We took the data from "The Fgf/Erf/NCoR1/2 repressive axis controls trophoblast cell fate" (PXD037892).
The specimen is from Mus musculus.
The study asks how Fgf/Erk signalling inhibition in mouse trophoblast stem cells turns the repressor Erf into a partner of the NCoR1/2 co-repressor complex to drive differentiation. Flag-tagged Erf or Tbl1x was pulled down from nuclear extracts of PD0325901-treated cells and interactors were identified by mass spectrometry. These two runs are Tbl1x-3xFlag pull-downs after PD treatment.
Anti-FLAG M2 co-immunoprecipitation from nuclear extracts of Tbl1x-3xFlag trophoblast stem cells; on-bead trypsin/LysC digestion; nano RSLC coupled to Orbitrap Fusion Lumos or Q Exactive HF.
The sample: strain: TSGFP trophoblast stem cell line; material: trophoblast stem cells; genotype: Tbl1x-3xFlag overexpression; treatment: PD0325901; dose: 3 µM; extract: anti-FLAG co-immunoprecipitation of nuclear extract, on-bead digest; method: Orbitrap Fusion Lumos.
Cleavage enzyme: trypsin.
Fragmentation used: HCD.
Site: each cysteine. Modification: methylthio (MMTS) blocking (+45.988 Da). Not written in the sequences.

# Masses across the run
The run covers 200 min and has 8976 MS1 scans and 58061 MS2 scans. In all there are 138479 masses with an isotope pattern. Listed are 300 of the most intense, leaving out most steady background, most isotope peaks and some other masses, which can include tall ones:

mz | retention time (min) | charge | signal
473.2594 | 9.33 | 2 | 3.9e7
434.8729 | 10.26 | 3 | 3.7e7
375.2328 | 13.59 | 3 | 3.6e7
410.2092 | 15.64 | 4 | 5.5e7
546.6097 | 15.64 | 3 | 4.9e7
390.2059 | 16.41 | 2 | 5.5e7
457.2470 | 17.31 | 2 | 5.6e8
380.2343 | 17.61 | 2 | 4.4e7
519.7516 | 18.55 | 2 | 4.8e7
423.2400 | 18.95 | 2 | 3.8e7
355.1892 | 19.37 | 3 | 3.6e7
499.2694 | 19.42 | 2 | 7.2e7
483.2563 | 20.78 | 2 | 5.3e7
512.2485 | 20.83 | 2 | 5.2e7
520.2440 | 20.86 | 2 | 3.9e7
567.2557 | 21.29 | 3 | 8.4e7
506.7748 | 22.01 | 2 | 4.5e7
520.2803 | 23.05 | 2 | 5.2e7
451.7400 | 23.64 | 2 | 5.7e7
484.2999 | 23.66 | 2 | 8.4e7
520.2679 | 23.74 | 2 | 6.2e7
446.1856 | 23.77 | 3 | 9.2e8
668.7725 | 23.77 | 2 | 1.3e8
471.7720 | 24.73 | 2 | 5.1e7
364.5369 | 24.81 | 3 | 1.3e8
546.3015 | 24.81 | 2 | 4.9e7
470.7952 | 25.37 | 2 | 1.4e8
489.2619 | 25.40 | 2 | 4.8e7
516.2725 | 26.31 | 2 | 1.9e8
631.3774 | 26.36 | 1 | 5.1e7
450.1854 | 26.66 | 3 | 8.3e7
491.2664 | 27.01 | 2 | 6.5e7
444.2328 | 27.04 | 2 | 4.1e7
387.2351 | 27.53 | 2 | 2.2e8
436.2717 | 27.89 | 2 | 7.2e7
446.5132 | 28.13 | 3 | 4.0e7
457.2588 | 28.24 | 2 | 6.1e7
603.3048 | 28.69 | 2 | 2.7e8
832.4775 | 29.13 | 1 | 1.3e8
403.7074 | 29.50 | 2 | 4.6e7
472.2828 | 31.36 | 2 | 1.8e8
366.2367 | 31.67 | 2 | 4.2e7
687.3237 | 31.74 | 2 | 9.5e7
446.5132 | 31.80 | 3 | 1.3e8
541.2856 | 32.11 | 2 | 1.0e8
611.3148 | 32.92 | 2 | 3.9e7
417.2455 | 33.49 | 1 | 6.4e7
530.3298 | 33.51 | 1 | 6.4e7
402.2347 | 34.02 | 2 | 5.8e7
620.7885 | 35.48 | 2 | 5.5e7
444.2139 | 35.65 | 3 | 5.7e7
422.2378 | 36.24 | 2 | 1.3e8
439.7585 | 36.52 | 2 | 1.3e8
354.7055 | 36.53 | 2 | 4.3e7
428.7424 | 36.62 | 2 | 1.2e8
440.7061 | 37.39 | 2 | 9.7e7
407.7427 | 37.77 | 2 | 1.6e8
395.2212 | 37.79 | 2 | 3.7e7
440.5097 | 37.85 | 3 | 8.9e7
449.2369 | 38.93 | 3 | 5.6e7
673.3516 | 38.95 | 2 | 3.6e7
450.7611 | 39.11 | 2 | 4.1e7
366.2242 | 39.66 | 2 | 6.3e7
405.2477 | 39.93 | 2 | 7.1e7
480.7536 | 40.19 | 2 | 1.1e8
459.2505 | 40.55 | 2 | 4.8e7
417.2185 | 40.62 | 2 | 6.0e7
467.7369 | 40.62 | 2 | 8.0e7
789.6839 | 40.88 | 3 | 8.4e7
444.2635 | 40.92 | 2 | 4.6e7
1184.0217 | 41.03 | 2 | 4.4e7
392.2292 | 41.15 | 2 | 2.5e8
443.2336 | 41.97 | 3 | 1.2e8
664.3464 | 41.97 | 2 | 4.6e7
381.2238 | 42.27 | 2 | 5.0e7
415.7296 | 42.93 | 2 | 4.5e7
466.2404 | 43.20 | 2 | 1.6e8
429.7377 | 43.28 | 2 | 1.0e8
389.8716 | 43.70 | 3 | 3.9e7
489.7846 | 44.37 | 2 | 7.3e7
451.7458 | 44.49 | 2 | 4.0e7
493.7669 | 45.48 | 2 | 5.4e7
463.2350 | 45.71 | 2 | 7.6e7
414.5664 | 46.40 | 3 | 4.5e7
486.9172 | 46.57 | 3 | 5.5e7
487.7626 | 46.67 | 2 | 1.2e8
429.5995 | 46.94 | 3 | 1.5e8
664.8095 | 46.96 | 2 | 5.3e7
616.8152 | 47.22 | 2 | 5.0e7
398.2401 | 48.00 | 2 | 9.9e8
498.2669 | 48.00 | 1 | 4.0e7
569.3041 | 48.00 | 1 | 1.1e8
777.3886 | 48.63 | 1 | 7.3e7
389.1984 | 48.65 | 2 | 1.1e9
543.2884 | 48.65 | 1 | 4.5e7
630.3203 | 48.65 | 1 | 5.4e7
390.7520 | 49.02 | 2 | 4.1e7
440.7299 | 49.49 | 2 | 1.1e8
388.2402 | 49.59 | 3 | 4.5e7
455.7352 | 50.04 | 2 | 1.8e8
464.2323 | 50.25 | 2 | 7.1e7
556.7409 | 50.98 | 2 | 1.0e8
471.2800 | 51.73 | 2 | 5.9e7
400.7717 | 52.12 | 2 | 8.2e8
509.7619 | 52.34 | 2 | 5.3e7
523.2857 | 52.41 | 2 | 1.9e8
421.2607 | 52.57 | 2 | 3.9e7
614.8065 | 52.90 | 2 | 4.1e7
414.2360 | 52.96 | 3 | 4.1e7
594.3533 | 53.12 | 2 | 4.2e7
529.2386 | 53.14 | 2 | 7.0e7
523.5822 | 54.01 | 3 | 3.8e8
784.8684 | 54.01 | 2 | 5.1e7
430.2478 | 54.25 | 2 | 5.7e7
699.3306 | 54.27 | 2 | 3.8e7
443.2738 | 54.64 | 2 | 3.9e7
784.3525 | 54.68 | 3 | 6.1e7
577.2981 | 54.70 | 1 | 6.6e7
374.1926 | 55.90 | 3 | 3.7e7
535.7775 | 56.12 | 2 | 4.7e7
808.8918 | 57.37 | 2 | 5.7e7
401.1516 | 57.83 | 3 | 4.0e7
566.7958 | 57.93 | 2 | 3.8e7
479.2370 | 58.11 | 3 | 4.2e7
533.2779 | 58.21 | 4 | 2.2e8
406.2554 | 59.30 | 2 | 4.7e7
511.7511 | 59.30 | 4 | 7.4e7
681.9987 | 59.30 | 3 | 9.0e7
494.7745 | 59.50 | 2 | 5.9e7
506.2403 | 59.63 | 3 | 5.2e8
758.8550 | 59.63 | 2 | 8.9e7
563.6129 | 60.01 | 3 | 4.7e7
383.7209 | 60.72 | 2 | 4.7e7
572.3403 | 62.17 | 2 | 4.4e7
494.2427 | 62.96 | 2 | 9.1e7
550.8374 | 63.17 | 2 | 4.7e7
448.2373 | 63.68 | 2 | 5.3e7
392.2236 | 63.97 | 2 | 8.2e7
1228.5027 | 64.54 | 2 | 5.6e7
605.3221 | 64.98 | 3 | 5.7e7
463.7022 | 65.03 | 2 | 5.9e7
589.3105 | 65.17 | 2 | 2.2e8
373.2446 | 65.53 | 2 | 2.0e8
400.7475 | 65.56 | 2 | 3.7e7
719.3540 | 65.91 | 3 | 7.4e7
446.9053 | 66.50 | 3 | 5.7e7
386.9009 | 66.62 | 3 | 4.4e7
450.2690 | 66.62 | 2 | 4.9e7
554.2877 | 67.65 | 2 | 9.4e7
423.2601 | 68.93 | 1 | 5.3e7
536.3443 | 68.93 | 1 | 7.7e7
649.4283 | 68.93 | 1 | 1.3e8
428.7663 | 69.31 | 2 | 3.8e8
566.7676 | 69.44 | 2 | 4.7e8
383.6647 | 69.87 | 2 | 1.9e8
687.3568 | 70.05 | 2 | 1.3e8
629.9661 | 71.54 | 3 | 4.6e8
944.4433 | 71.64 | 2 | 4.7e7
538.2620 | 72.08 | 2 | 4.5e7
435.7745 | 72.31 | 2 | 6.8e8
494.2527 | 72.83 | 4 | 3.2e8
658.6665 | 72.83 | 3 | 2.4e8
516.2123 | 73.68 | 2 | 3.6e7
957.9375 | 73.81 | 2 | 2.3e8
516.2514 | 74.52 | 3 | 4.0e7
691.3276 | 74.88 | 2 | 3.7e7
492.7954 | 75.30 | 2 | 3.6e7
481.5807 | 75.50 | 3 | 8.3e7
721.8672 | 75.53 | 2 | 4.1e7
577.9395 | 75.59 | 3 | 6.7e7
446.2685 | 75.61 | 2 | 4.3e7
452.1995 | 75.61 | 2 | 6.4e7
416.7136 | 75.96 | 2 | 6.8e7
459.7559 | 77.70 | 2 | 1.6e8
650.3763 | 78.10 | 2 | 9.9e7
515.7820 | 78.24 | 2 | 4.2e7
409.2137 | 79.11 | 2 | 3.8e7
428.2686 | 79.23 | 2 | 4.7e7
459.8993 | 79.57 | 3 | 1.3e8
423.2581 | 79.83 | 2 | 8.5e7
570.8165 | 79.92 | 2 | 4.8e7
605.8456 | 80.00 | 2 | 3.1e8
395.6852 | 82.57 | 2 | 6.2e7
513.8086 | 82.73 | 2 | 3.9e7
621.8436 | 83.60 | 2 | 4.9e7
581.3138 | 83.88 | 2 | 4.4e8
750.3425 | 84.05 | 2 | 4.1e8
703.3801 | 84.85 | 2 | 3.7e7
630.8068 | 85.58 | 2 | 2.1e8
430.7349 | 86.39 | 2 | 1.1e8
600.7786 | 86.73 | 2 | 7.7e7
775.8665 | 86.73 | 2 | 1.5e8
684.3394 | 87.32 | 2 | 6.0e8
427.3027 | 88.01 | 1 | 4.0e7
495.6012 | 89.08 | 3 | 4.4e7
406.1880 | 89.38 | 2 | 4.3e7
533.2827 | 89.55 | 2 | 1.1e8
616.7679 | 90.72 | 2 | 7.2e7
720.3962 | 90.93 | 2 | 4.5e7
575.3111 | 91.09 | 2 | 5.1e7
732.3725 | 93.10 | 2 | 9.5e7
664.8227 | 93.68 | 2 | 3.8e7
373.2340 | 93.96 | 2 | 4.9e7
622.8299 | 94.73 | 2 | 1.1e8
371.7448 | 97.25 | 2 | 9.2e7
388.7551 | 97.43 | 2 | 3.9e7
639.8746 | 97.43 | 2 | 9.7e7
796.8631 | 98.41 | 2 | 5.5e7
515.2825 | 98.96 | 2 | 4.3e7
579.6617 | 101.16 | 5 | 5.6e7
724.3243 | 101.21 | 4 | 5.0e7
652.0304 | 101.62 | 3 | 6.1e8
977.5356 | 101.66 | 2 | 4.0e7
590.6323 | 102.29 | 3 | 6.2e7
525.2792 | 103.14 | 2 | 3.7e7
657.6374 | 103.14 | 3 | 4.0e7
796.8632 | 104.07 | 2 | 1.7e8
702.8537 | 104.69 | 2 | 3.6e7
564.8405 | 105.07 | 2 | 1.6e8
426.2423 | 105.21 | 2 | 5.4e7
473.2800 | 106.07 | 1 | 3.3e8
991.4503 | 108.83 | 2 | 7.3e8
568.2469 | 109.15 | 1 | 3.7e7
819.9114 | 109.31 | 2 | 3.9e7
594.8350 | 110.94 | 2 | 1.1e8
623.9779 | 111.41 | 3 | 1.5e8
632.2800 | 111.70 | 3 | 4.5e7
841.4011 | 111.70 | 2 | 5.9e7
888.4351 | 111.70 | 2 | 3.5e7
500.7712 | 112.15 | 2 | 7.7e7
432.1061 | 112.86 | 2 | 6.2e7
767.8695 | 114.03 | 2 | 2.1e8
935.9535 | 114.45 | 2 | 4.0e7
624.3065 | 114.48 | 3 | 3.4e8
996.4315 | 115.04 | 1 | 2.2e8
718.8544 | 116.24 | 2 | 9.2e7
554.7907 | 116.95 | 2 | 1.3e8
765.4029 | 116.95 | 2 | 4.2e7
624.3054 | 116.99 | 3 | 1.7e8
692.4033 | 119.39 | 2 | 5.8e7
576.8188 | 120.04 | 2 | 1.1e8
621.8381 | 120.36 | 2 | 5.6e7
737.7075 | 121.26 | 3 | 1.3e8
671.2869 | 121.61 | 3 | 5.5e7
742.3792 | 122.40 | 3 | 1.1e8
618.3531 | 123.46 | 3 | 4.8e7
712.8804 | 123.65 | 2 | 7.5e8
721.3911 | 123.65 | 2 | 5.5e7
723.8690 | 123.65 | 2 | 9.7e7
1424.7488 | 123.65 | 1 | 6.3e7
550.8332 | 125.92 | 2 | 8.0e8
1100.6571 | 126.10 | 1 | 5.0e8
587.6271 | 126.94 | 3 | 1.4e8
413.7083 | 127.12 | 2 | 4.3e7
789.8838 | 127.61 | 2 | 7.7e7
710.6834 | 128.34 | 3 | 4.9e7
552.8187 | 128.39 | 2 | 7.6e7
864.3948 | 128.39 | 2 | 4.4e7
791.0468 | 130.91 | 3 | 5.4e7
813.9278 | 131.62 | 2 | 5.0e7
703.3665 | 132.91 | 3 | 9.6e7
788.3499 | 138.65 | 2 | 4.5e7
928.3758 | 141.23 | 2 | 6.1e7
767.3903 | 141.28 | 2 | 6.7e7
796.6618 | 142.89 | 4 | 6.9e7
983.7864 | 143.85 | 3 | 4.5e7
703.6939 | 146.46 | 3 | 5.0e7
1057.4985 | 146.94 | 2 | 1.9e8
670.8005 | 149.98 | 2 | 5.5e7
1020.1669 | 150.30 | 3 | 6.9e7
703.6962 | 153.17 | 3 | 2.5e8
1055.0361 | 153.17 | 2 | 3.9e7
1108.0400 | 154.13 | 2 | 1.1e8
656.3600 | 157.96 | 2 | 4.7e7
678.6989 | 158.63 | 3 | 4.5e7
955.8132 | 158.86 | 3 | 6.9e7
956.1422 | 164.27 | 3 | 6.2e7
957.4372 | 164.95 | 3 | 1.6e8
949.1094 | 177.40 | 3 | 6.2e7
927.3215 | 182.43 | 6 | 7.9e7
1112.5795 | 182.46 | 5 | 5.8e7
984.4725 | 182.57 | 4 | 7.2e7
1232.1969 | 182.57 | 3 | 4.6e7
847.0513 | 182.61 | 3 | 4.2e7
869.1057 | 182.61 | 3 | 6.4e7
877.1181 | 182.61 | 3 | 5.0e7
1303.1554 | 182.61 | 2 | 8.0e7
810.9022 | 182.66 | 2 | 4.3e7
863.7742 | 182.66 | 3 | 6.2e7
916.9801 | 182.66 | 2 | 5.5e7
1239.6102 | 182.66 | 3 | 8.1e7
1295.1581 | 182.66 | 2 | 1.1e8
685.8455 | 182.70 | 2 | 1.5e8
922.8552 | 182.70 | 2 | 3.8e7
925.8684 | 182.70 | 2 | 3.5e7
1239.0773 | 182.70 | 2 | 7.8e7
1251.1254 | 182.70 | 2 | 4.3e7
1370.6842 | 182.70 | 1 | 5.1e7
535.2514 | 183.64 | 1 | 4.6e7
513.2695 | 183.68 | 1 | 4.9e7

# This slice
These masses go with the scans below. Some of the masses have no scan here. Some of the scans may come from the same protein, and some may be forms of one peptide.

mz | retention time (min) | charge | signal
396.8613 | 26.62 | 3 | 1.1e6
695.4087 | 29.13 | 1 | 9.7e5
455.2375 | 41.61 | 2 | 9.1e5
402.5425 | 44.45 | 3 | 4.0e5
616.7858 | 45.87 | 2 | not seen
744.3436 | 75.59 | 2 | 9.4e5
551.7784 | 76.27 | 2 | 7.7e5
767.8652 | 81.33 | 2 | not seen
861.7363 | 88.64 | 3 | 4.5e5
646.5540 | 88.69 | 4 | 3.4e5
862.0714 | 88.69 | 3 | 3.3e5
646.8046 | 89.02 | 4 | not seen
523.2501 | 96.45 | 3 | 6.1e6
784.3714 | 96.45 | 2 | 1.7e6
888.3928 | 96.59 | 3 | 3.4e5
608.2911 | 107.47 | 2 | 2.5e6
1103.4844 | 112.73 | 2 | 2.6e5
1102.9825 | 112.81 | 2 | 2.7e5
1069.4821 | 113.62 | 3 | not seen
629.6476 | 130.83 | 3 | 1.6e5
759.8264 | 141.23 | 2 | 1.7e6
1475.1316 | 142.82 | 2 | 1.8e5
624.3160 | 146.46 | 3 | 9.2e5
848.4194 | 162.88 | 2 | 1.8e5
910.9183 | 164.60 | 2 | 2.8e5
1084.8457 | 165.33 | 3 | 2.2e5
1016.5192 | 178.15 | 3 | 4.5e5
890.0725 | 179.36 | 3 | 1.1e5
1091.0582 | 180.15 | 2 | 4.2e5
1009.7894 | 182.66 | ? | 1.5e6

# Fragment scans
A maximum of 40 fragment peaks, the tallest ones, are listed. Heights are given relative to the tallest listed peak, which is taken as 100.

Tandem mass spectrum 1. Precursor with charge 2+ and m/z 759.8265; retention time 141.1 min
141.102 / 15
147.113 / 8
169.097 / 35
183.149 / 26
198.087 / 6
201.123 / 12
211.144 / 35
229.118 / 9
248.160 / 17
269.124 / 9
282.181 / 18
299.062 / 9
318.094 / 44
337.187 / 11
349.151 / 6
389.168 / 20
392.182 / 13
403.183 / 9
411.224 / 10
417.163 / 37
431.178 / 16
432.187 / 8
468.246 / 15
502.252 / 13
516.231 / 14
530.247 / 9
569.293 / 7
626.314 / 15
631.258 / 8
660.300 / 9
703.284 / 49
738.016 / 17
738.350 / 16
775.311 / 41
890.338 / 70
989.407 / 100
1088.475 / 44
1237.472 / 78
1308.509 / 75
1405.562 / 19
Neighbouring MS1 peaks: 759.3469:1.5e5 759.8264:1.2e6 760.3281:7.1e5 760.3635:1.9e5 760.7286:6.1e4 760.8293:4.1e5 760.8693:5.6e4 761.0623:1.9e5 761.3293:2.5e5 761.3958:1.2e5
Leading candidate: LPACVVDCGTGYTK (very high, 99%)
From: Actin-related protein 3 (Actr3, Q99JY9)
Labelled peaks: {"141.102": "internal-PA-CO", "147.113": "y1", "169.097": "internal-PA", "183.149": "a2", "211.144": "b2", "248.160": "y2", "282.181": "b3", "318.094": "internal-PAC", "403.183": "a4", "411.224": "y3", "417.163": "internal-PACV", "431.178": "b4", "468.246": "y4", "502.252": "a5", "516.231": "internal-PACVV", "530.247": "b5", "569.293": "y5", "626.314": "y6", "631.258": "internal-PACVVD", "703.284": "y13^2", "775.311": "y7", "890.338": "y8", "989.407": "y9", "1088.475": "y10", "1237.472": "y11", "1308.509": "y12", "1405.562": "y13"}

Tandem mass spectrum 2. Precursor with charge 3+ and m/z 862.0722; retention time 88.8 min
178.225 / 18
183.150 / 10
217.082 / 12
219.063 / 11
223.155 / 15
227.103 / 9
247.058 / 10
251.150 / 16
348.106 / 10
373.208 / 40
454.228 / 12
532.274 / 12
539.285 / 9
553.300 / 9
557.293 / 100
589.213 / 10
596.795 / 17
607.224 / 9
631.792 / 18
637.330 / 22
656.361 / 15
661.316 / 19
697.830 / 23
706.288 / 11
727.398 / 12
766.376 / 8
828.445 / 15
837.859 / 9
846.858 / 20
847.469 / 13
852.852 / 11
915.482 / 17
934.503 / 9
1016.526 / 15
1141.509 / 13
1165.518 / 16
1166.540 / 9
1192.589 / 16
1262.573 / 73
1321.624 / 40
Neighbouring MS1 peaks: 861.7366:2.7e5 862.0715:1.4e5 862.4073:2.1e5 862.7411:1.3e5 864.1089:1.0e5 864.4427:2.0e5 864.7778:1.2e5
Leading candidate: HIKEEPLSEEEPCTSTAVPSPEK as its M+1 isotope (very high, 99%)
From: Nucleolar protein 58 (Nop58, Q6DFW4)
Labelled peaks: {"217.082": "internal-SE", "219.063": "internal-PC-CO", "223.155": "a2", "227.103": "internal-EP", "247.058": "internal-PC", "251.150": "b2", "348.106": "internal-PCT", "373.208": "y3", "532.274": "b9^2", "539.285": "y5-H2O", "557.293": "y5", "596.795": "b10^2", "607.224": "internal-PCTSTA", "631.792": "y12^2", "637.330": "b5", "656.361": "y6", "661.316": "b11^2", "727.398": "y7", "828.445": "y8", "847.469": "b7", "915.482": "y9", "934.503": "b8", "1016.526": "y10", "1165.518": "y11", "1192.589": "b10", "1262.573": "y12", "1321.624": "b11"}

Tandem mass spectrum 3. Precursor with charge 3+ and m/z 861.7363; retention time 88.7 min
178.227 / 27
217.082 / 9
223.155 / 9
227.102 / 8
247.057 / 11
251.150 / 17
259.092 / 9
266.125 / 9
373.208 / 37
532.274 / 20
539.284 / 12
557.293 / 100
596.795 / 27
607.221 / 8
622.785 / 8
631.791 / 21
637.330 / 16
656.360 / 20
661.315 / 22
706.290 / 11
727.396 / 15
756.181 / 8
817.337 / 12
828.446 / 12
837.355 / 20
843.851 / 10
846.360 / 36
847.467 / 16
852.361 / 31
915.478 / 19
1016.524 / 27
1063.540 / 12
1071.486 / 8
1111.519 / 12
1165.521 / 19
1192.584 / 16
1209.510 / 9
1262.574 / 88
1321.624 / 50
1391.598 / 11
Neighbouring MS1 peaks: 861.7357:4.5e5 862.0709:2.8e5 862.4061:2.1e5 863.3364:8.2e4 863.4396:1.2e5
Leading candidate: HIKEEPLSEEEPCTSTAVPSPEK (very high, 99%)
From: Nucleolar protein 58 (Nop58, Q6DFW4)
Labelled peaks: {"217.082": "internal-SE", "223.155": "a2", "227.102": "internal-EP", "247.057": "internal-PC", "251.150": "b2", "259.092": "internal-EE", "373.208": "y3", "532.274": "b9^2", "539.284": "y5-H2O", "557.293": "y5", "596.795": "b10^2", "607.221": "internal-PCTSTA", "622.785": "y12-H2O^2", "631.791": "y12^2", "637.330": "b5", "656.360": "y6", "661.315": "b11^2", "727.396": "y7", "828.446": "y8", "847.467": "b7", "915.478": "y9", "1016.524": "y10", "1063.540": "b9", "1165.521": "y11", "1192.584": "b10", "1262.574": "y12", "1321.624": "b11"}

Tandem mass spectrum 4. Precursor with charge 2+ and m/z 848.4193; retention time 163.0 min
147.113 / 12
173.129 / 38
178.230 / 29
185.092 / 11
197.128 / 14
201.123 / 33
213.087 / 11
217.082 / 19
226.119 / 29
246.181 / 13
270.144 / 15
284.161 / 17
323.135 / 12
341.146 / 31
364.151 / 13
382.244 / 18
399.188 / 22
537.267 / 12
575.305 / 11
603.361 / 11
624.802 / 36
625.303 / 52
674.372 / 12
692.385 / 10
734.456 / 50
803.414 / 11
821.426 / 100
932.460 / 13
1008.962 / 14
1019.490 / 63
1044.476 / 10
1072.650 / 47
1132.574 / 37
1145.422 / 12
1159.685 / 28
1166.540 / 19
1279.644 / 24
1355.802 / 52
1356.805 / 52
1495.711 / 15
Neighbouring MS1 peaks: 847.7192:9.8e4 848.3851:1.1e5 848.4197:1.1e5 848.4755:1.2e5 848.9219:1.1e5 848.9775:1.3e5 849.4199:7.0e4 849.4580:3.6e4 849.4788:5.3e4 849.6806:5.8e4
Leading candidate: SLSEFLSEEVEAEVK (very high, 99%)
From: Nucleolar protein 58 (Nop58, Q6DFW4)
Labelled peaks: {"147.113": "y1", "173.129": "a2", "201.123": "b2", "246.181": "y2", "270.144": "b3-H2O", "364.151": "internal-SEF", "399.188": "b4-H2O", "575.305": "y5", "674.372": "y6", "803.414": "y7", "932.460": "y8", "1019.490": "y9", "1132.574": "y10", "1279.644": "y11", "1495.711": "y13"}

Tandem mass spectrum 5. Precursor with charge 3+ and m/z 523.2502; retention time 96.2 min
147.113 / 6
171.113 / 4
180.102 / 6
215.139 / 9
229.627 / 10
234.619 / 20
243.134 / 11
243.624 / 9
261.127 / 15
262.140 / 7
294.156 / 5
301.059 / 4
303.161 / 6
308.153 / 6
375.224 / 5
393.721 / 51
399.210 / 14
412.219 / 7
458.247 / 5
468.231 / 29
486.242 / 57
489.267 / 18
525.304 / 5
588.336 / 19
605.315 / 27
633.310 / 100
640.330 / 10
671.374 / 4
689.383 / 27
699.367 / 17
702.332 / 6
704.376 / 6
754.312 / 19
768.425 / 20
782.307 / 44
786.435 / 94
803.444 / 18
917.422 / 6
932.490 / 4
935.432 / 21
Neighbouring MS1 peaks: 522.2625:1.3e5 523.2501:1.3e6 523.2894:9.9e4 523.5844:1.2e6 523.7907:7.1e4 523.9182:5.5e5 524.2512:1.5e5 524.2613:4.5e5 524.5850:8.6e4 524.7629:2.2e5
Leading candidate: RNQSFCPTVNLDK (very high, 99%)
From: Large ribosomal subunit protein uL15 (Rpl27a, P14115)
Labelled peaks: {"147.113": "y1", "234.619": "b4-H2O^2", "243.624": "b4^2", "262.140": "y2", "308.153": "b5-H2O^2", "375.224": "y3", "393.721": "y7^2", "399.210": "b3", "412.219": "internal-PTVN", "458.247": "a4", "468.231": "b4-H2O", "486.242": "b4", "489.267": "y4", "525.304": "internal-PTVNL", "588.336": "y5", "605.315": "a5", "633.310": "b5", "640.330": "internal-PTVNLD", "671.374": "y6-H2O", "689.383": "y6", "754.312": "a6", "768.425": "y7-H2O", "782.307": "b6", "786.435": "y7", "917.422": "y8-H2O", "935.432": "y8"}

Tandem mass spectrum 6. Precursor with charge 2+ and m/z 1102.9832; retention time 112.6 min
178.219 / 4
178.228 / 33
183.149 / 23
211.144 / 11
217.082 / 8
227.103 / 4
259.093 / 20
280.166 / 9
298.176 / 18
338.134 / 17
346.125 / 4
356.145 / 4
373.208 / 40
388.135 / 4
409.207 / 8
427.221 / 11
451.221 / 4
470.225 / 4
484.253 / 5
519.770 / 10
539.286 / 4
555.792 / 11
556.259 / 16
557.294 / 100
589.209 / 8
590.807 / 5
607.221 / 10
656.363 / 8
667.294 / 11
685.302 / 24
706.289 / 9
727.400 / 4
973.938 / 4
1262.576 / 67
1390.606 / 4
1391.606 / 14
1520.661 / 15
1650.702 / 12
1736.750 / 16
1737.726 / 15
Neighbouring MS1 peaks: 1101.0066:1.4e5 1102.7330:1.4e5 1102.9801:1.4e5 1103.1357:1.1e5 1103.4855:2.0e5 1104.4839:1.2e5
Against scan 3, this peptide measures about 378.24 Da lighter. Shared peaks include that scan's y3, y5, y6, y7 and y12. Shifted by that mass: scan 3's b5 to 259.093 (b2 here), b9 to 685.302 (b6 here).
Leading candidate: EEPLSEEEPCTSTAVPSPEK (very high, 99%)
From: Nucleolar protein 58 (Nop58, Q6DFW4)
Labelled peaks: {"183.149": "internal-PL-CO", "211.144": "internal-PL", "217.082": "internal-SE", "227.103": "internal-EP", "259.093": "b2", "280.166": "internal-PLS-H2O", "298.176": "internal-PLS", "338.134": "b3-H2O", "346.125": "internal-SEE", "356.145": "b3", "373.208": "y3", "388.135": "internal-EEE", "427.221": "internal-EPLS", "451.221": "b4-H2O", "539.286": "y5-H2O", "556.259": "b5", "557.294": "y5", "607.221": "internal-PCTSTA", "656.363": "y6", "667.294": "b6-H2O", "685.302": "b6", "727.400": "y7", "973.938": "y18^2", "1262.576": "y12", "1391.606": "y13", "1520.661": "y14", "1736.750": "y16"}

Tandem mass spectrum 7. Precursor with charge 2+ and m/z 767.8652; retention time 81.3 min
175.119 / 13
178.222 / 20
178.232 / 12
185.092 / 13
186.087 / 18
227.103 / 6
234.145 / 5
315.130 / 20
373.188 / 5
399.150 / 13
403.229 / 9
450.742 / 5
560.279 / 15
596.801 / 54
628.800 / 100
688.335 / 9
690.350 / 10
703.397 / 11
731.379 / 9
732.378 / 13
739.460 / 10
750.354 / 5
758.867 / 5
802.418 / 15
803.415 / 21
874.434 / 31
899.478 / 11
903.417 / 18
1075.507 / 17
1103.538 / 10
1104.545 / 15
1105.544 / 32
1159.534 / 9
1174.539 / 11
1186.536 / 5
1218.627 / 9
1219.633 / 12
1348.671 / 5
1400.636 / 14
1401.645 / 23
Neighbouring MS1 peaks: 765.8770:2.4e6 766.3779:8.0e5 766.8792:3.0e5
Leading candidate: SPFQSNPSPEMVSK (high, 90%)
From: AT-rich interactive domain-containing protein 4B (Arid4b, A2CG63)
Labelled peaks: {"185.092": "b2", "234.145": "y2", "690.350": "y6", "874.434": "y8", "1075.507": "y10", "1186.536": "y11-NH3"}

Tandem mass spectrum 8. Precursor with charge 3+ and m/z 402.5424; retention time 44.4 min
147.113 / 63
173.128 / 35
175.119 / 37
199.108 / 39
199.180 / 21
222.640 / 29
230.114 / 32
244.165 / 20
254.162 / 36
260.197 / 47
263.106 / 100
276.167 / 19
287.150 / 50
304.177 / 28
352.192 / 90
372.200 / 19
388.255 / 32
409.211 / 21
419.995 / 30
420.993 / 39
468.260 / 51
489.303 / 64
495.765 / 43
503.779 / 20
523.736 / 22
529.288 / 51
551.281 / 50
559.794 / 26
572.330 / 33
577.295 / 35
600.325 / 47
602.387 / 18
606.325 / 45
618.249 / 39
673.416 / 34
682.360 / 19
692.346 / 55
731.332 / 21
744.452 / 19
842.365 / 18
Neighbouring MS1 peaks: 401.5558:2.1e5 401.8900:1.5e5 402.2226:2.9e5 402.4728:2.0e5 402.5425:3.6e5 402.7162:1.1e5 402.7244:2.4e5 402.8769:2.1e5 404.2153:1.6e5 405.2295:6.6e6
Leading candidate: SQRPCVTQIK (very high, 99%)
From: Krueppel-like factor 5 (Klf5, Q9Z0Z7)
Labelled peaks: {"147.113": "y1", "260.197": "y2", "372.200": "b3", "388.255": "y3", "489.303": "y4", "495.765": "y8^2", "551.281": "y9-NH3^2", "559.794": "y9^2", "618.249": "b5"}

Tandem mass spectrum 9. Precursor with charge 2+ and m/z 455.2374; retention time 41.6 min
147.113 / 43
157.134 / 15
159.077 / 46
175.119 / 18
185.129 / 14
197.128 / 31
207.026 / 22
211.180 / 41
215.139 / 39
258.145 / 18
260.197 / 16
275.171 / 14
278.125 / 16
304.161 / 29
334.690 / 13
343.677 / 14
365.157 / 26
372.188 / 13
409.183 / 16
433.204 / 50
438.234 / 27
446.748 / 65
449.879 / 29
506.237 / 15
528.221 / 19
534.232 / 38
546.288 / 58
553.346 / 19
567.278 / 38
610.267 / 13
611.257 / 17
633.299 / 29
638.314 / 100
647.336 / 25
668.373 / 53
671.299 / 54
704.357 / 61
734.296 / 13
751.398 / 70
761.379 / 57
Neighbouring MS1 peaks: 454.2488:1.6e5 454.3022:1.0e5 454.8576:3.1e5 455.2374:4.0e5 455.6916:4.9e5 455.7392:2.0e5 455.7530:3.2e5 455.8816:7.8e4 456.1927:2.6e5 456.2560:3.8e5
Leading candidate: SALAEYQK (very high, 99%)
From: Active regulator of SIRT1 (Rps19bp1, Q8C6B9)
Labelled peaks: {"147.113": "y1", "159.077": "b2", "258.145": "y2-NH3", "275.171": "y2", "438.234": "y3", "567.278": "y4", "638.314": "y5", "751.398": "y6"}
Apparently also in the isolation window: CGGTLEER (2+, m/z 455.69): y1 175.119, b2 207.026, y2 304.161, y3 433.204, y4 546.288, y5 647.336, y6 704.357, y7 761.379

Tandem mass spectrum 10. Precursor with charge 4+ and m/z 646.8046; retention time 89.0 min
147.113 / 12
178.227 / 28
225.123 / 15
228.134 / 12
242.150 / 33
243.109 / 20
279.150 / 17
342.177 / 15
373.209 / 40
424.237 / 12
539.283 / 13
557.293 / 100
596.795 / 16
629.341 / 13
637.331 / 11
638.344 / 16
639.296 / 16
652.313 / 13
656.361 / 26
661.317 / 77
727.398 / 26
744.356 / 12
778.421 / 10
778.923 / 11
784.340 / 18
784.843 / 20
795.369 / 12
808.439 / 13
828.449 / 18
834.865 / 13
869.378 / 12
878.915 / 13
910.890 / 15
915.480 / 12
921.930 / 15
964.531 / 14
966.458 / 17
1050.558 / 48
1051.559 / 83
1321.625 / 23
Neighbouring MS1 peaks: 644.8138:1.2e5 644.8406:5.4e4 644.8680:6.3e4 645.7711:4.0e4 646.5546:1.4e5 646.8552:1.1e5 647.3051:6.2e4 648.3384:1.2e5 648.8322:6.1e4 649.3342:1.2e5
Leading candidate: HIKEEPLSEEEPCTSTAVPSPEK as its M+1 isotope (very high, 99%)
From: Nucleolar protein 58 (Nop58, Q6DFW4)
Labelled peaks: {"147.113": "y1", "279.150": "y5^2", "373.209": "y3", "424.237": "b7^2", "539.283": "y5-H2O", "557.293": "y5", "596.795": "b10^2", "637.331": "b5", "652.313": "b11-H2O^2", "656.361": "y6", "661.317": "b11^2", "727.398": "y7", "784.340": "b13^2", "784.843": "b13^2+i", "828.449": "y8", "834.865": "b14^2", "869.378": "b15-H2O^2", "915.480": "y9", "1321.625": "b11"}

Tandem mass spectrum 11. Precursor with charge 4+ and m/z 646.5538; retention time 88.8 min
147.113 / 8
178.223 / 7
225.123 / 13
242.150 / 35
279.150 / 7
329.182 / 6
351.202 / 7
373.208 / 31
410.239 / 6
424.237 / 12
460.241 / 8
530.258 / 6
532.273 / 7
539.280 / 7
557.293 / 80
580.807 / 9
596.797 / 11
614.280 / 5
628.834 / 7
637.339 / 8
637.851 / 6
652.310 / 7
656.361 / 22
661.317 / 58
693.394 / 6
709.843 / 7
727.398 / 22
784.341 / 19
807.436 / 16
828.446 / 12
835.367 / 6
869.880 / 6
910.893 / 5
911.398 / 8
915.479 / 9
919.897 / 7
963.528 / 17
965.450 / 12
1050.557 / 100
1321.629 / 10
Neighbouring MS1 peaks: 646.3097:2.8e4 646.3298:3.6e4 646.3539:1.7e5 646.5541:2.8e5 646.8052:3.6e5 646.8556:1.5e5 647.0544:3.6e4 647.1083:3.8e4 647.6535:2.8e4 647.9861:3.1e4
Same neutral mass as scan 3, in a different charge state and at about the same time. The peaks in common include that scan's b11, b11^2, y3, y5, y6, y7, y8 and y9.
Leading candidate: HIKEEPLSEEEPCTSTAVPSPEK (very high, 99%)
From: Nucleolar protein 58 (Nop58, Q6DFW4)
Labelled peaks: {"147.113": "y1", "279.150": "y5^2", "373.208": "y3", "424.237": "b7^2", "460.241": "y4", "532.273": "b9^2", "539.280": "y5-H2O", "557.293": "y5", "596.797": "b10^2", "652.310": "b11-H2O^2", "656.361": "y6", "661.317": "b11^2", "709.843": "b12^2", "727.398": "y7", "784.341": "b13^2", "828.446": "y8", "915.479": "y9", "919.897": "b16-H2O^2", "1321.629": "b11"}

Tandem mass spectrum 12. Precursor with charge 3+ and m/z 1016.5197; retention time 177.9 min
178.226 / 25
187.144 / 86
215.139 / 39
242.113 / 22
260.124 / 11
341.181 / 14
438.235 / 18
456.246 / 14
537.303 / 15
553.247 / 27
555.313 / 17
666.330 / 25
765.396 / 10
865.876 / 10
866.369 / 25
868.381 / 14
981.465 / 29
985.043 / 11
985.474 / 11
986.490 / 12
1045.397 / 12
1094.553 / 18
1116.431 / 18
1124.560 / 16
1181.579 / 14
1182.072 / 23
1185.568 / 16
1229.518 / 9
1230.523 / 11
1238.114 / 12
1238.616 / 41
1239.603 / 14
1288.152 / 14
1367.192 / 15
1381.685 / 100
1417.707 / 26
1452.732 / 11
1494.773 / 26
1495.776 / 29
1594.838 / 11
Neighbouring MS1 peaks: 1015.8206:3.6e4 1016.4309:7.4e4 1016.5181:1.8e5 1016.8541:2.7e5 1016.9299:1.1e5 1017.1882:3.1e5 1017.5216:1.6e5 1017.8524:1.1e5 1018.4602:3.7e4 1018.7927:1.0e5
Leading candidate: TLTGTVIDSGDGVTHVIPVAEGYVIGSCIK (high, 90%)
From: Actin-related protein 3 (Actr3, Q99JY9)
Labelled peaks: {"187.144": "a2", "215.139": "b2", "242.113": "internal-TGT-H2O", "260.124": "internal-TGT", "456.246": "b5-H2O", "553.247": "y5", "555.313": "b6-H2O", "666.330": "y6", "765.396": "y7", "985.474": "y9", "1181.579": "y23^2", "1182.072": "y23^2+i", "1185.568": "y11", "1238.114": "y24^2", "1381.685": "y13", "1494.773": "y14", "1495.776": "y14+i"}

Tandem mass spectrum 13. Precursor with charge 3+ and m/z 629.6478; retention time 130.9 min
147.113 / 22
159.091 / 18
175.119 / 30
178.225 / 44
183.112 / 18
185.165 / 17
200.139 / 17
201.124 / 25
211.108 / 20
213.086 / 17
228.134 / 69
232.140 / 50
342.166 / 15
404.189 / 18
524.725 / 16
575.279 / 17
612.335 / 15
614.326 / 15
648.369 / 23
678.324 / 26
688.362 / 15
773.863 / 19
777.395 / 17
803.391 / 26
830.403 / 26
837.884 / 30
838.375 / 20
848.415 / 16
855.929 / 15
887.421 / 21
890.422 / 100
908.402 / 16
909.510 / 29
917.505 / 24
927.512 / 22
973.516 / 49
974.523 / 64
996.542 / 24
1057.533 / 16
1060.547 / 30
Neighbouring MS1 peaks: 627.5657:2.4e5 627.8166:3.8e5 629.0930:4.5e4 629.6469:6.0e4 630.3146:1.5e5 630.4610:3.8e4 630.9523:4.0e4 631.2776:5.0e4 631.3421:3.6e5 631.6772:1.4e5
Leading candidate: LNLSCIHSPVVNELM[Oxidation]R (very high, 99%)
From: Nucleolar protein 58 (Nop58, Q6DFW4)
Labelled peaks: {"175.119": "y1", "200.139": "a2", "211.108": "b2-NH3", "228.134": "b2", "614.326": "y5-CH4SO", "678.324": "y5", "773.863": "y13^2", "777.395": "y6", "830.403": "y14^2", "887.421": "y15^2", "909.510": "y8-CH4SO", "973.516": "y8", "996.542": "y9-CH4SO", "1060.547": "y9"}

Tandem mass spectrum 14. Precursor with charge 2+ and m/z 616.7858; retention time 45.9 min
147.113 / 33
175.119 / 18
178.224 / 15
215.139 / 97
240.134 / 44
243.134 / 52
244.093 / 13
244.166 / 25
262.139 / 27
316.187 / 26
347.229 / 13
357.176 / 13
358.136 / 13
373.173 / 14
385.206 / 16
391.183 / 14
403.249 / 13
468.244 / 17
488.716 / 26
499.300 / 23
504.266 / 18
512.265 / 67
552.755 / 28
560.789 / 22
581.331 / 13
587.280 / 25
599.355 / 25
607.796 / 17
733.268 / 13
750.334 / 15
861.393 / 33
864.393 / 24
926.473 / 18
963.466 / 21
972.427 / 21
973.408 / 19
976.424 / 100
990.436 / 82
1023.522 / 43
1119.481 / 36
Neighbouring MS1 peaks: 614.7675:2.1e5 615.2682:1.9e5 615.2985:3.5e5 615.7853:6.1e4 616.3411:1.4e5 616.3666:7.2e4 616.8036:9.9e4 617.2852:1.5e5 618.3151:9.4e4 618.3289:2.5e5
Leading candidate: LEENENLEDK (very high, 99%)
From: AT-rich interactive domain-containing protein 4B (Arid4b, A2CG63)
Labelled peaks: {"147.113": "y1", "215.139": "a2", "243.134": "b2", "262.139": "y2", "357.176": "internal-ENL", "358.136": "internal-NEN", "373.173": "y3-H2O", "391.183": "y3", "504.266": "y4", "861.393": "y7", "972.427": "y8-H2O", "973.408": "y8-NH3", "990.436": "y8", "1119.481": "y9"}

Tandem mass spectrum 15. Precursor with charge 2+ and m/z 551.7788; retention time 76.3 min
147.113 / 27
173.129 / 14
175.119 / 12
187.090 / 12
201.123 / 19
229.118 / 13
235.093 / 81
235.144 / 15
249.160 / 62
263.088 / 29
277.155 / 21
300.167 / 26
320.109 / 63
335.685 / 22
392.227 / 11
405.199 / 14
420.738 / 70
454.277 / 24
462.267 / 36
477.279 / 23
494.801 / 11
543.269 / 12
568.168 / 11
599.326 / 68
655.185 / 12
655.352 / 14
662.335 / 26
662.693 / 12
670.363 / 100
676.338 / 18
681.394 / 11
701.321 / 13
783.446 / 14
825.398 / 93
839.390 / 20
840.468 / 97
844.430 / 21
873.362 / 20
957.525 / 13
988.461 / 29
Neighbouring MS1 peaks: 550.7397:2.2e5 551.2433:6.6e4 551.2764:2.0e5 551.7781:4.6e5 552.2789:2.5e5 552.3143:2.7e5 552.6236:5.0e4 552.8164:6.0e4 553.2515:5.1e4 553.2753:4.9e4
Leading candidate: CLGLAHSLSR (very high, 99%)
From: Nucleolar protein 58 (Nop58, Q6DFW4)
Labelled peaks: {"173.129": "internal-SL-CO", "175.119": "y1", "201.123": "internal-SL", "235.093": "a2", "263.088": "b2", "300.167": "y5^2", "320.109": "b3", "335.685": "y6^2", "392.227": "y7^2", "420.738": "y8^2", "462.267": "y4", "477.279": "y9^2", "543.269": "p-NH3^2", "599.326": "y5", "670.363": "y6", "783.446": "y7", "840.468": "y8"}

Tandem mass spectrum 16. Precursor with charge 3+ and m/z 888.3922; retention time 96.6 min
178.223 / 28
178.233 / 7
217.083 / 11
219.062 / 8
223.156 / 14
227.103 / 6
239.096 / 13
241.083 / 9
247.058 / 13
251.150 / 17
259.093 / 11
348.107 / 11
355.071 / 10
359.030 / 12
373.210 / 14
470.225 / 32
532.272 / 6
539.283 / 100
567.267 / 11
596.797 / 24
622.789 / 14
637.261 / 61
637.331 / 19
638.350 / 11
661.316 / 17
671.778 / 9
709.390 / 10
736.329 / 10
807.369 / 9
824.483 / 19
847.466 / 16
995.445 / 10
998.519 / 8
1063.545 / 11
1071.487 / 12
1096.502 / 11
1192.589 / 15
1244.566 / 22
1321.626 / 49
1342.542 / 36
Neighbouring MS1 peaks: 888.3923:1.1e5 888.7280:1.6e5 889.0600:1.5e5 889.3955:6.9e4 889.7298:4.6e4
Relative to scan 3, this peptide measures about 79.97 Da heavier. The peaks in common include that scan's b7, b9, b9^2, b10, b10^2, b11, b11^2 and y3. Shifted by that mass: that scan's y5 to 637.261, y6 to 736.329, y7 to 807.369, y9 to 995.445, y10 to 1096.502.
Leading candidate: HIKEEPLSEEEPCTSTAVPS[Phospho]PEK (very high, 98%)
From: Nucleolar protein 58 (Nop58, Q6DFW4)
Labelled peaks: {"217.083": "internal-SE", "219.062": "internal-PC-CO", "223.156": "a2", "227.103": "internal-EP", "241.083": "internal-EE-H2O", "247.058": "internal-PC", "251.150": "b2", "259.093": "internal-EE", "348.107": "internal-PCT", "373.210": "y3", "532.272": "b9^2", "539.283": "y5-H3PO4", "596.797": "b10^2", "622.789": "y12-H3PO4^2", "637.261": "y5", "637.331": "b5", "638.350": "y6-H3PO4", "661.316": "b11^2", "671.778": "y12^2", "709.390": "y7-H3PO4", "736.329": "y6", "807.369": "y7", "847.466": "b7", "995.445": "y9", "998.519": "y10-H3PO4", "1063.545": "b9", "1096.502": "y10", "1192.589": "b10", "1244.566": "y12-H3PO4", "1321.626": "b11", "1342.542": "y12"}

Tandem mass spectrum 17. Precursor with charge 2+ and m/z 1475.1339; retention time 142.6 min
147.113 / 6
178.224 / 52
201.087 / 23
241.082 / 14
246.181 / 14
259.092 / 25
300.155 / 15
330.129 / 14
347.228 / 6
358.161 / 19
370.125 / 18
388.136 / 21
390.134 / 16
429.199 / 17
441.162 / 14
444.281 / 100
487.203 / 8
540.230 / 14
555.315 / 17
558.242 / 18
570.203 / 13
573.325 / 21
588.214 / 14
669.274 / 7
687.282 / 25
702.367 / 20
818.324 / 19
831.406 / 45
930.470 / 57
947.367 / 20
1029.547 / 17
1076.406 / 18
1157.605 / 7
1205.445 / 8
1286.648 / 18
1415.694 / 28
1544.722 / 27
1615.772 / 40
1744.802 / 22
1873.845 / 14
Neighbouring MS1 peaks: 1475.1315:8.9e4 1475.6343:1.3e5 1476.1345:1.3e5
Leading candidate: AEVEEEMEEEEAEEEQVVEEEPTVK (very high, 99%)
From: Nucleolar protein 58 (Nop58, Q6DFW4)
Labelled peaks: {"147.113": "y1", "201.087": "b2", "241.082": "internal-EE-H2O", "246.181": "y2", "259.092": "internal-EE", "300.155": "b3", "330.129": "internal-EEA", "347.228": "y3", "358.161": "internal-EVE", "370.125": "internal-EEE-H2O", "388.136": "internal-EEE", "390.134": "internal-EEM", "429.199": "b4", "444.281": "y4", "487.203": "internal-EVEE", "540.230": "b5-H2O", "555.315": "y5-H2O", "558.242": "b5", "573.325": "y5", "669.274": "b6-H2O", "687.282": "b6", "702.367": "y6", "818.324": "b7", "831.406": "y7", "930.470": "y8", "947.367": "b8", "1029.547": "y9", "1076.406": "b9", "1157.605": "y10", "1205.445": "b10", "1286.648": "y11", "1415.694": "y12", "1544.722": "y13", "1615.772": "y14", "1744.802": "y15", "1873.845": "y16"}

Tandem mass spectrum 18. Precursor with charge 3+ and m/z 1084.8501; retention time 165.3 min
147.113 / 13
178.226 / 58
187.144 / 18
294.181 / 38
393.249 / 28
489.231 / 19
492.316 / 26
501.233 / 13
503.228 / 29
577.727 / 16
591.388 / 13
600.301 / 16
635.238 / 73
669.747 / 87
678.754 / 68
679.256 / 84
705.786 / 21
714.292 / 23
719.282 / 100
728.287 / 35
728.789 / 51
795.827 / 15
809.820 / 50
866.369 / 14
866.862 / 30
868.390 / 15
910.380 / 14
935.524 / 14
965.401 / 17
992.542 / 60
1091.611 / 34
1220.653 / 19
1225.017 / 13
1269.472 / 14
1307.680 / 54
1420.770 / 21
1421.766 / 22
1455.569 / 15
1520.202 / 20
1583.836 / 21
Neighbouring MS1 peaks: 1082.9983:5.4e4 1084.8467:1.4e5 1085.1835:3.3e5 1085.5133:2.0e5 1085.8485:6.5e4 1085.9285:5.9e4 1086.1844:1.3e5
Leading candidate: LTPPVQEEMGHCDSVYLSEVGDTQVVVFK (high, 90%)
From: T-complex protein 1 subunit theta (Cct8, P42932)
Labelled peaks: {"147.113": "y1", "187.144": "a2", "294.181": "y2", "393.249": "y3", "492.316": "y4", "591.388": "y5", "935.524": "y8", "992.542": "y9", "1091.611": "y10", "1220.653": "y11", "1307.680": "y12", "1420.770": "y13", "1421.766": "y13+i", "1583.836": "y14"}

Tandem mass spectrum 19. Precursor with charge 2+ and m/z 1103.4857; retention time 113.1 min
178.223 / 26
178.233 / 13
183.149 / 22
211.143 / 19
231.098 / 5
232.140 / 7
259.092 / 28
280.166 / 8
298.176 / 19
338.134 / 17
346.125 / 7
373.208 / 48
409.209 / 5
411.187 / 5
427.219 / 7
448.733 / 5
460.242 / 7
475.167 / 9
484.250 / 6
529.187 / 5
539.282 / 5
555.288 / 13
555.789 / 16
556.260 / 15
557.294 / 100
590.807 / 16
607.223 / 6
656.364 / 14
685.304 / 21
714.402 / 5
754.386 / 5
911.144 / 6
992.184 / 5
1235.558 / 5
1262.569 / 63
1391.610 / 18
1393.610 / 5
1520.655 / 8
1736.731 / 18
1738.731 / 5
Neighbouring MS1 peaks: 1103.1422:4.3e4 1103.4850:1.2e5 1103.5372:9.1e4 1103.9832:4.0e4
Leading candidate: EEPLSEEEPCTSTAVPSPEK as its M+1 isotope (very high, 99%)
From: Nucleolar protein 58 (Nop58, Q6DFW4)
Labelled peaks: {"183.149": "internal-PL-CO", "211.143": "internal-PL", "231.098": "a2", "259.092": "b2", "280.166": "internal-PLS-H2O", "298.176": "internal-PLS", "338.134": "b3-H2O", "346.125": "internal-SEE", "373.208": "y3", "411.187": "internal-PSPE", "427.219": "internal-EPLS", "460.242": "y4", "475.167": "internal-SEEE", "539.282": "y5-H2O", "556.260": "b5", "557.294": "y5", "607.223": "internal-PCTSTA", "656.364": "y6", "685.304": "b6", "1262.569": "y12", "1391.610": "y13", "1520.655": "y14", "1736.731": "y16"}

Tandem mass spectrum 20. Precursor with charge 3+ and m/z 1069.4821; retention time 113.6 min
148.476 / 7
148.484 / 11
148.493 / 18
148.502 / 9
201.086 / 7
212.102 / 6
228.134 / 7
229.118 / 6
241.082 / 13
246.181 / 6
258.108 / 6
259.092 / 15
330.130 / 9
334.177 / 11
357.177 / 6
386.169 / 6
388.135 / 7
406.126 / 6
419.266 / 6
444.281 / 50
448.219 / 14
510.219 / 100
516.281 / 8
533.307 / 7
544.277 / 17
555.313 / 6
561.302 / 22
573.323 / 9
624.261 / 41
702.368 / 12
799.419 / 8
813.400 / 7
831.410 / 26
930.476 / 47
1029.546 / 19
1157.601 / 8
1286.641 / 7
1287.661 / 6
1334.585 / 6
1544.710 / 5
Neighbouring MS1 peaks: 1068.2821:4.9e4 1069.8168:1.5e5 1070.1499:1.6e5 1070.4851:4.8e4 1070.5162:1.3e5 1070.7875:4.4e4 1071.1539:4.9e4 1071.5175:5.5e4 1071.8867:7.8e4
Compared with scan 17, this peptide measures about 257.17 Da heavier. Recurring here: that scan's y4, y5, y6, y7, y8, y9, y10 and y11.
Leading candidate: IKAEVEEEM[Oxidation]EEEEAEEEQVVEEEPTVK (high, 90%)
From: Nucleolar protein 58 (Nop58, Q6DFW4)
Labelled peaks: {"246.181": "y2", "330.130": "internal-EEA", "357.177": "internal-EQV", "388.135": "internal-EEE", "406.126": "internal-EEM[Oxidation]", "444.281": "y4", "555.313": "y5-H2O", "573.323": "y5", "702.368": "y6", "799.419": "b7", "813.400": "y7-H2O", "831.410": "y7", "930.476": "y8", "1029.546": "y9", "1157.601": "y10", "1286.641": "y11"}

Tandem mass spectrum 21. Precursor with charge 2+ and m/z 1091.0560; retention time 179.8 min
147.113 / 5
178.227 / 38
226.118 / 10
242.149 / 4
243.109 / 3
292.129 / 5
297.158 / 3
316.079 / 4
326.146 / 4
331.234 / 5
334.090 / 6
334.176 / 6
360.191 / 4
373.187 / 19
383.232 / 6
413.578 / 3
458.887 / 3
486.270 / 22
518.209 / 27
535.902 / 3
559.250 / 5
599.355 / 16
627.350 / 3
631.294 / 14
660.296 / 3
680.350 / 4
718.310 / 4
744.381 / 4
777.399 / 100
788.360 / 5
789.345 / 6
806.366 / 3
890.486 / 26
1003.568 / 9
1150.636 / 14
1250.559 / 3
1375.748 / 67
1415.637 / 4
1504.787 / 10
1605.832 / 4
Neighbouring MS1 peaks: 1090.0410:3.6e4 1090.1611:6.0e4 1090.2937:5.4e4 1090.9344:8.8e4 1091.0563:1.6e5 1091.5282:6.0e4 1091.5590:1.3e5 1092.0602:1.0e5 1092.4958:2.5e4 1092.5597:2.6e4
Leading candidate: LGYAGNTEPQFIIPSCIAIK (very high, 99%)
From: Actin-related protein 3 (Actr3, Q99JY9)
Labelled peaks: {"147.113": "y1", "226.118": "internal-PQ", "243.109": "internal-AGN", "292.129": "internal-GYA", "316.079": "internal-PSC-H2O", "331.234": "y3", "334.090": "internal-PSC", "334.176": "b3", "373.187": "internal-PQF", "486.270": "internal-PQFI", "518.209": "internal-PSCIA", "559.250": "b6-NH3", "599.355": "internal-PQFII", "631.294": "internal-PSCIAI", "660.296": "b7-NH3", "680.350": "y6", "744.381": "y13-NH3^2", "777.399": "y7", "788.360": "b8-H2O", "789.345": "b8-NH3", "806.366": "b8", "890.486": "y8", "1003.568": "y9", "1150.636": "y10", "1375.748": "y12", "1504.787": "y13", "1605.832": "y14"}

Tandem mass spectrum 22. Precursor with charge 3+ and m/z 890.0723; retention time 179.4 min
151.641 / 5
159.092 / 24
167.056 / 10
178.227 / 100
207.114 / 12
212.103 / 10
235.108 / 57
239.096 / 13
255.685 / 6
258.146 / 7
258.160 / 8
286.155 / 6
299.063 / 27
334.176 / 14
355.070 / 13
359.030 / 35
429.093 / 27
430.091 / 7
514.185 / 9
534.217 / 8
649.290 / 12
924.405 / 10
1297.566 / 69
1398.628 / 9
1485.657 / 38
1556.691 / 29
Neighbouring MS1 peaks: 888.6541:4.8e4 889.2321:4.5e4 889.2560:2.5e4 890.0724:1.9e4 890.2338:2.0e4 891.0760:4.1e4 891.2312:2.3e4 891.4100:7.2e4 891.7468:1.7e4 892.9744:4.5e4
Leading candidate: YAVWFGGSMLASTPEFYQVCHTK (high, 90%)
From: Actin-related protein 3 (Actr3, Q99JY9)
Labelled peaks: {"159.092": "imm W", "207.114": "a2", "235.108": "b2", "258.160": "internal-VW-CO", "286.155": "internal-VW", "334.176": "b3", "534.217": "y4", "649.290": "y10^2", "924.405": "y7", "1297.566": "y10", "1398.628": "y11", "1485.657": "y12", "1556.691": "y13"}

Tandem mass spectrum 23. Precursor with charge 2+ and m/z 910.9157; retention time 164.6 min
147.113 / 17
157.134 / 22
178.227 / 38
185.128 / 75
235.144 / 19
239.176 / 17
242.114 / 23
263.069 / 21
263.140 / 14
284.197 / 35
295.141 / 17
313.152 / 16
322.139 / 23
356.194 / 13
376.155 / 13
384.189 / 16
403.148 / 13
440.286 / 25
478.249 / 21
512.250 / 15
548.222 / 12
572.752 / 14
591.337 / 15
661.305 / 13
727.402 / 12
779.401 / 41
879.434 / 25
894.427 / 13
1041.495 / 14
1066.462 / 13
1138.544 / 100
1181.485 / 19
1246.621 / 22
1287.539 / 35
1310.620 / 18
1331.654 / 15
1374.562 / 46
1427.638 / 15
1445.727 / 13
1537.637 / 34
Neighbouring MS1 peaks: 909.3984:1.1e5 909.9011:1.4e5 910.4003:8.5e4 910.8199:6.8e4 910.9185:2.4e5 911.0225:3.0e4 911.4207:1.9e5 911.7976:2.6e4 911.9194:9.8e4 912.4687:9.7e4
Leading candidate: IAVYSCPFDGMITETK (very high, 99%)
From: T-complex protein 1 subunit theta (Cct8, P42932)
Labelled peaks: {"147.113": "y1", "157.134": "a2", "185.128": "b2", "235.144": "internal-VY-CO", "263.140": "internal-VY", "284.197": "b3", "478.249": "y4", "512.250": "y9-H2O^2", "591.337": "y5", "661.305": "internal-PFDGMI", "779.401": "y7", "894.427": "y8", "1041.495": "y9", "1138.544": "y10", "1287.539": "y11", "1374.562": "y12", "1537.637": "y13"}

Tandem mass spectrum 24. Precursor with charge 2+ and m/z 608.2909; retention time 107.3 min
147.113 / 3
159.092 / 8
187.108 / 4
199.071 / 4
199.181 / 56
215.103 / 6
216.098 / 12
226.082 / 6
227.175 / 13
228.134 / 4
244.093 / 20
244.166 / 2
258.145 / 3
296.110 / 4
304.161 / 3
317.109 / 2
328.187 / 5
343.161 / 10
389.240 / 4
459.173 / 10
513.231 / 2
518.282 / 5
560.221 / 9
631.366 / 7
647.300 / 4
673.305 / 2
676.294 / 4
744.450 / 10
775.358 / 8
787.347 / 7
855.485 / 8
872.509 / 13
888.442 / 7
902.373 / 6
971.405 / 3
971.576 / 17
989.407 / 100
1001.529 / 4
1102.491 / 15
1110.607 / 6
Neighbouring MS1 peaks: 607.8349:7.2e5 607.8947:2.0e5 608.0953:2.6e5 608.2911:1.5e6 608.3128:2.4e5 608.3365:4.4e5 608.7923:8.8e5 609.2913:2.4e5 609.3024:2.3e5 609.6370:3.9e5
Leading candidate: IISDNLTYCK (very high, 99%)
From: Nucleolar protein 58 (Nop58, Q6DFW4)
Labelled peaks: {"147.113": "y1", "199.181": "a2", "227.175": "b2", "228.134": "internal-NL", "296.110": "y2", "317.109": "internal-SDN", "459.173": "y3", "560.221": "y4", "673.305": "y5", "787.347": "y6", "902.373": "y7", "971.405": "y8-H2O", "989.407": "y8", "1102.491": "y9"}
Apparently also in the isolation window: NEVQLLEIEK (2+, m/z 607.83): b2 244.093, b3 343.161, y3 389.240, y4 518.282, y5 631.366, y6 744.450, y7 872.509, y8 971.576

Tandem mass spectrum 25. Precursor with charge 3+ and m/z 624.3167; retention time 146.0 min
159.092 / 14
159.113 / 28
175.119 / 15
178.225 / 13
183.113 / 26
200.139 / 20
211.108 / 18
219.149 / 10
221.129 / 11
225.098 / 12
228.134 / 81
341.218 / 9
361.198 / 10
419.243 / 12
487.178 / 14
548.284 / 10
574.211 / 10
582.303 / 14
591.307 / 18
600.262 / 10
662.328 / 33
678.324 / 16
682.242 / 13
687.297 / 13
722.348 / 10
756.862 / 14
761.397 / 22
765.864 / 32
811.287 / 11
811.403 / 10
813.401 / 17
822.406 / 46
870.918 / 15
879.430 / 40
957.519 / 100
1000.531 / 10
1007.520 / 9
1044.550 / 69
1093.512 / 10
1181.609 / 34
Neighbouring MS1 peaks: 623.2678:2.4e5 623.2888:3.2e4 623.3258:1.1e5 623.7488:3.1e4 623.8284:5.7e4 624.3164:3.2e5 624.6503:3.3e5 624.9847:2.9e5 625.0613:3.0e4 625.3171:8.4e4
Relative to scan 13, the neutral mass is about 15.99 Da lighter. Recurring here: that scan's b2 and y1. Shifted by that mass, divided by the ion's charge: that scan's y5 to 662.328, y6 to 761.397, y8 to 957.519, y9 to 1044.550, y13^2 to 765.864.
Leading candidate: LNLSCIHSPVVNELMR (very high, 99%)
From: Nucleolar protein 58 (Nop58, Q6DFW4)
Labelled peaks: {"175.119": "y1", "200.139": "a2", "211.108": "b2-NH3", "225.098": "internal-HS", "228.134": "b2", "341.218": "b3", "419.243": "y3", "487.178": "internal-SCIH", "548.284": "y4", "582.303": "y10-H2O^2", "591.307": "y10^2", "662.328": "y5", "722.348": "y12^2", "756.862": "y13-H2O^2", "761.397": "y6", "765.864": "y13^2", "813.401": "y14-H2O^2", "822.406": "y14^2", "870.918": "y15-NH3^2", "879.430": "y15^2", "957.519": "y8", "1044.550": "y9", "1093.512": "b10-NH3", "1181.609": "y10"}

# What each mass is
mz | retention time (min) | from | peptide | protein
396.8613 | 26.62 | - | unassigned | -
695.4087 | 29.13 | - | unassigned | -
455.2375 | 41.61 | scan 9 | SALAEYQK | Rps19bp1
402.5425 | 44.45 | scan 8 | SQRPCVTQIK | Klf5
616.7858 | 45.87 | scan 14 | LEENENLEDK | Arid4b
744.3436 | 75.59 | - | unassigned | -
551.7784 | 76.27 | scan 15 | CLGLAHSLSR | Nop58
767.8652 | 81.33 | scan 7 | SPFQSNPSPEMVSK | Arid4b
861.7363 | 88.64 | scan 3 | HIKEEPLSEEEPCTSTAVPSPEK | Nop58
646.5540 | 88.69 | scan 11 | HIKEEPLSEEEPCTSTAVPSPEK | Nop58
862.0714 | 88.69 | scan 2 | HIKEEPLSEEEPCTSTAVPSPEK as its M+1 isotope | Nop58
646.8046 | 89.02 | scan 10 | HIKEEPLSEEEPCTSTAVPSPEK as its M+1 isotope | Nop58
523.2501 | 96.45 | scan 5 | RNQSFCPTVNLDK | Rpl27a
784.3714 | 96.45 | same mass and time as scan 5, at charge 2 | RNQSFCPTVNLDK | Rpl27a
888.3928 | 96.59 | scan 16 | HIKEEPLSEEEPCTSTAVPS[Phospho]PEK | Nop58
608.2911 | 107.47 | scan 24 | IISDNLTYCK | Nop58
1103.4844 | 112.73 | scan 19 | EEPLSEEEPCTSTAVPSPEK as its M+1 isotope | Nop58
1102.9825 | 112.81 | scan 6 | EEPLSEEEPCTSTAVPSPEK | Nop58
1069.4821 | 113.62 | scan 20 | IKAEVEEEM[Oxidation]EEEEAEEEQVVEEEPTVK | Nop58
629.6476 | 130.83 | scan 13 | LNLSCIHSPVVNELM[Oxidation]R | Nop58
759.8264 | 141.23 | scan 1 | LPACVVDCGTGYTK | Actr3
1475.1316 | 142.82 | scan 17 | AEVEEEMEEEEAEEEQVVEEEPTVK | Nop58
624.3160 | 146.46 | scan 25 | LNLSCIHSPVVNELMR | Nop58
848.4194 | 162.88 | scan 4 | SLSEFLSEEVEAEVK | Nop58
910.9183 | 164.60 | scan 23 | IAVYSCPFDGMITETK | Cct8
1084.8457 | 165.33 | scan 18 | LTPPVQEEMGHCDSVYLSEVGDTQVVVFK | Cct8
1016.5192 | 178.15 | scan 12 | TLTGTVIDSGDGVTHVIPVAEGYVIGSCIK | Actr3
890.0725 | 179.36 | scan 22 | YAVWFGGSMLASTPEFYQVCHTK | Actr3
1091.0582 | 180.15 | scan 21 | LGYAGNTEPQFIIPSCIAIK | Actr3
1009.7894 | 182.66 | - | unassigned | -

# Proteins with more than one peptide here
- Scans 1, 12, 21 and 22: 4 peptides of Actin-related protein 3 (Actr3, Q99JY9). These scans cover residues 5-38, 162-191 and 375-397 of its 418 residues.
- Scans 2, 3, 4, 6, 10, 11, 13, 15, 16, 17, 19, 20, 24 and 25: 8 peptides of Nucleolar protein 58 (Nop58, Q6DFW4). These scans cover residues 102-117, 139-148, 197-206, 221-235, 466-492 and 502-524 of its 536 residues.
- Scans 7 and 14: 2 peptides of AT-rich interactive domain-containing protein 4B (Arid4b, A2CG63). These scans cover residues 493-502 and 668-681 of its 1314 residues.
- Scans 18 and 23: 2 peptides of T-complex protein 1 subunit theta (Cct8, P42932). These scans cover residues 239-254 and 336-364 of its 548 residues.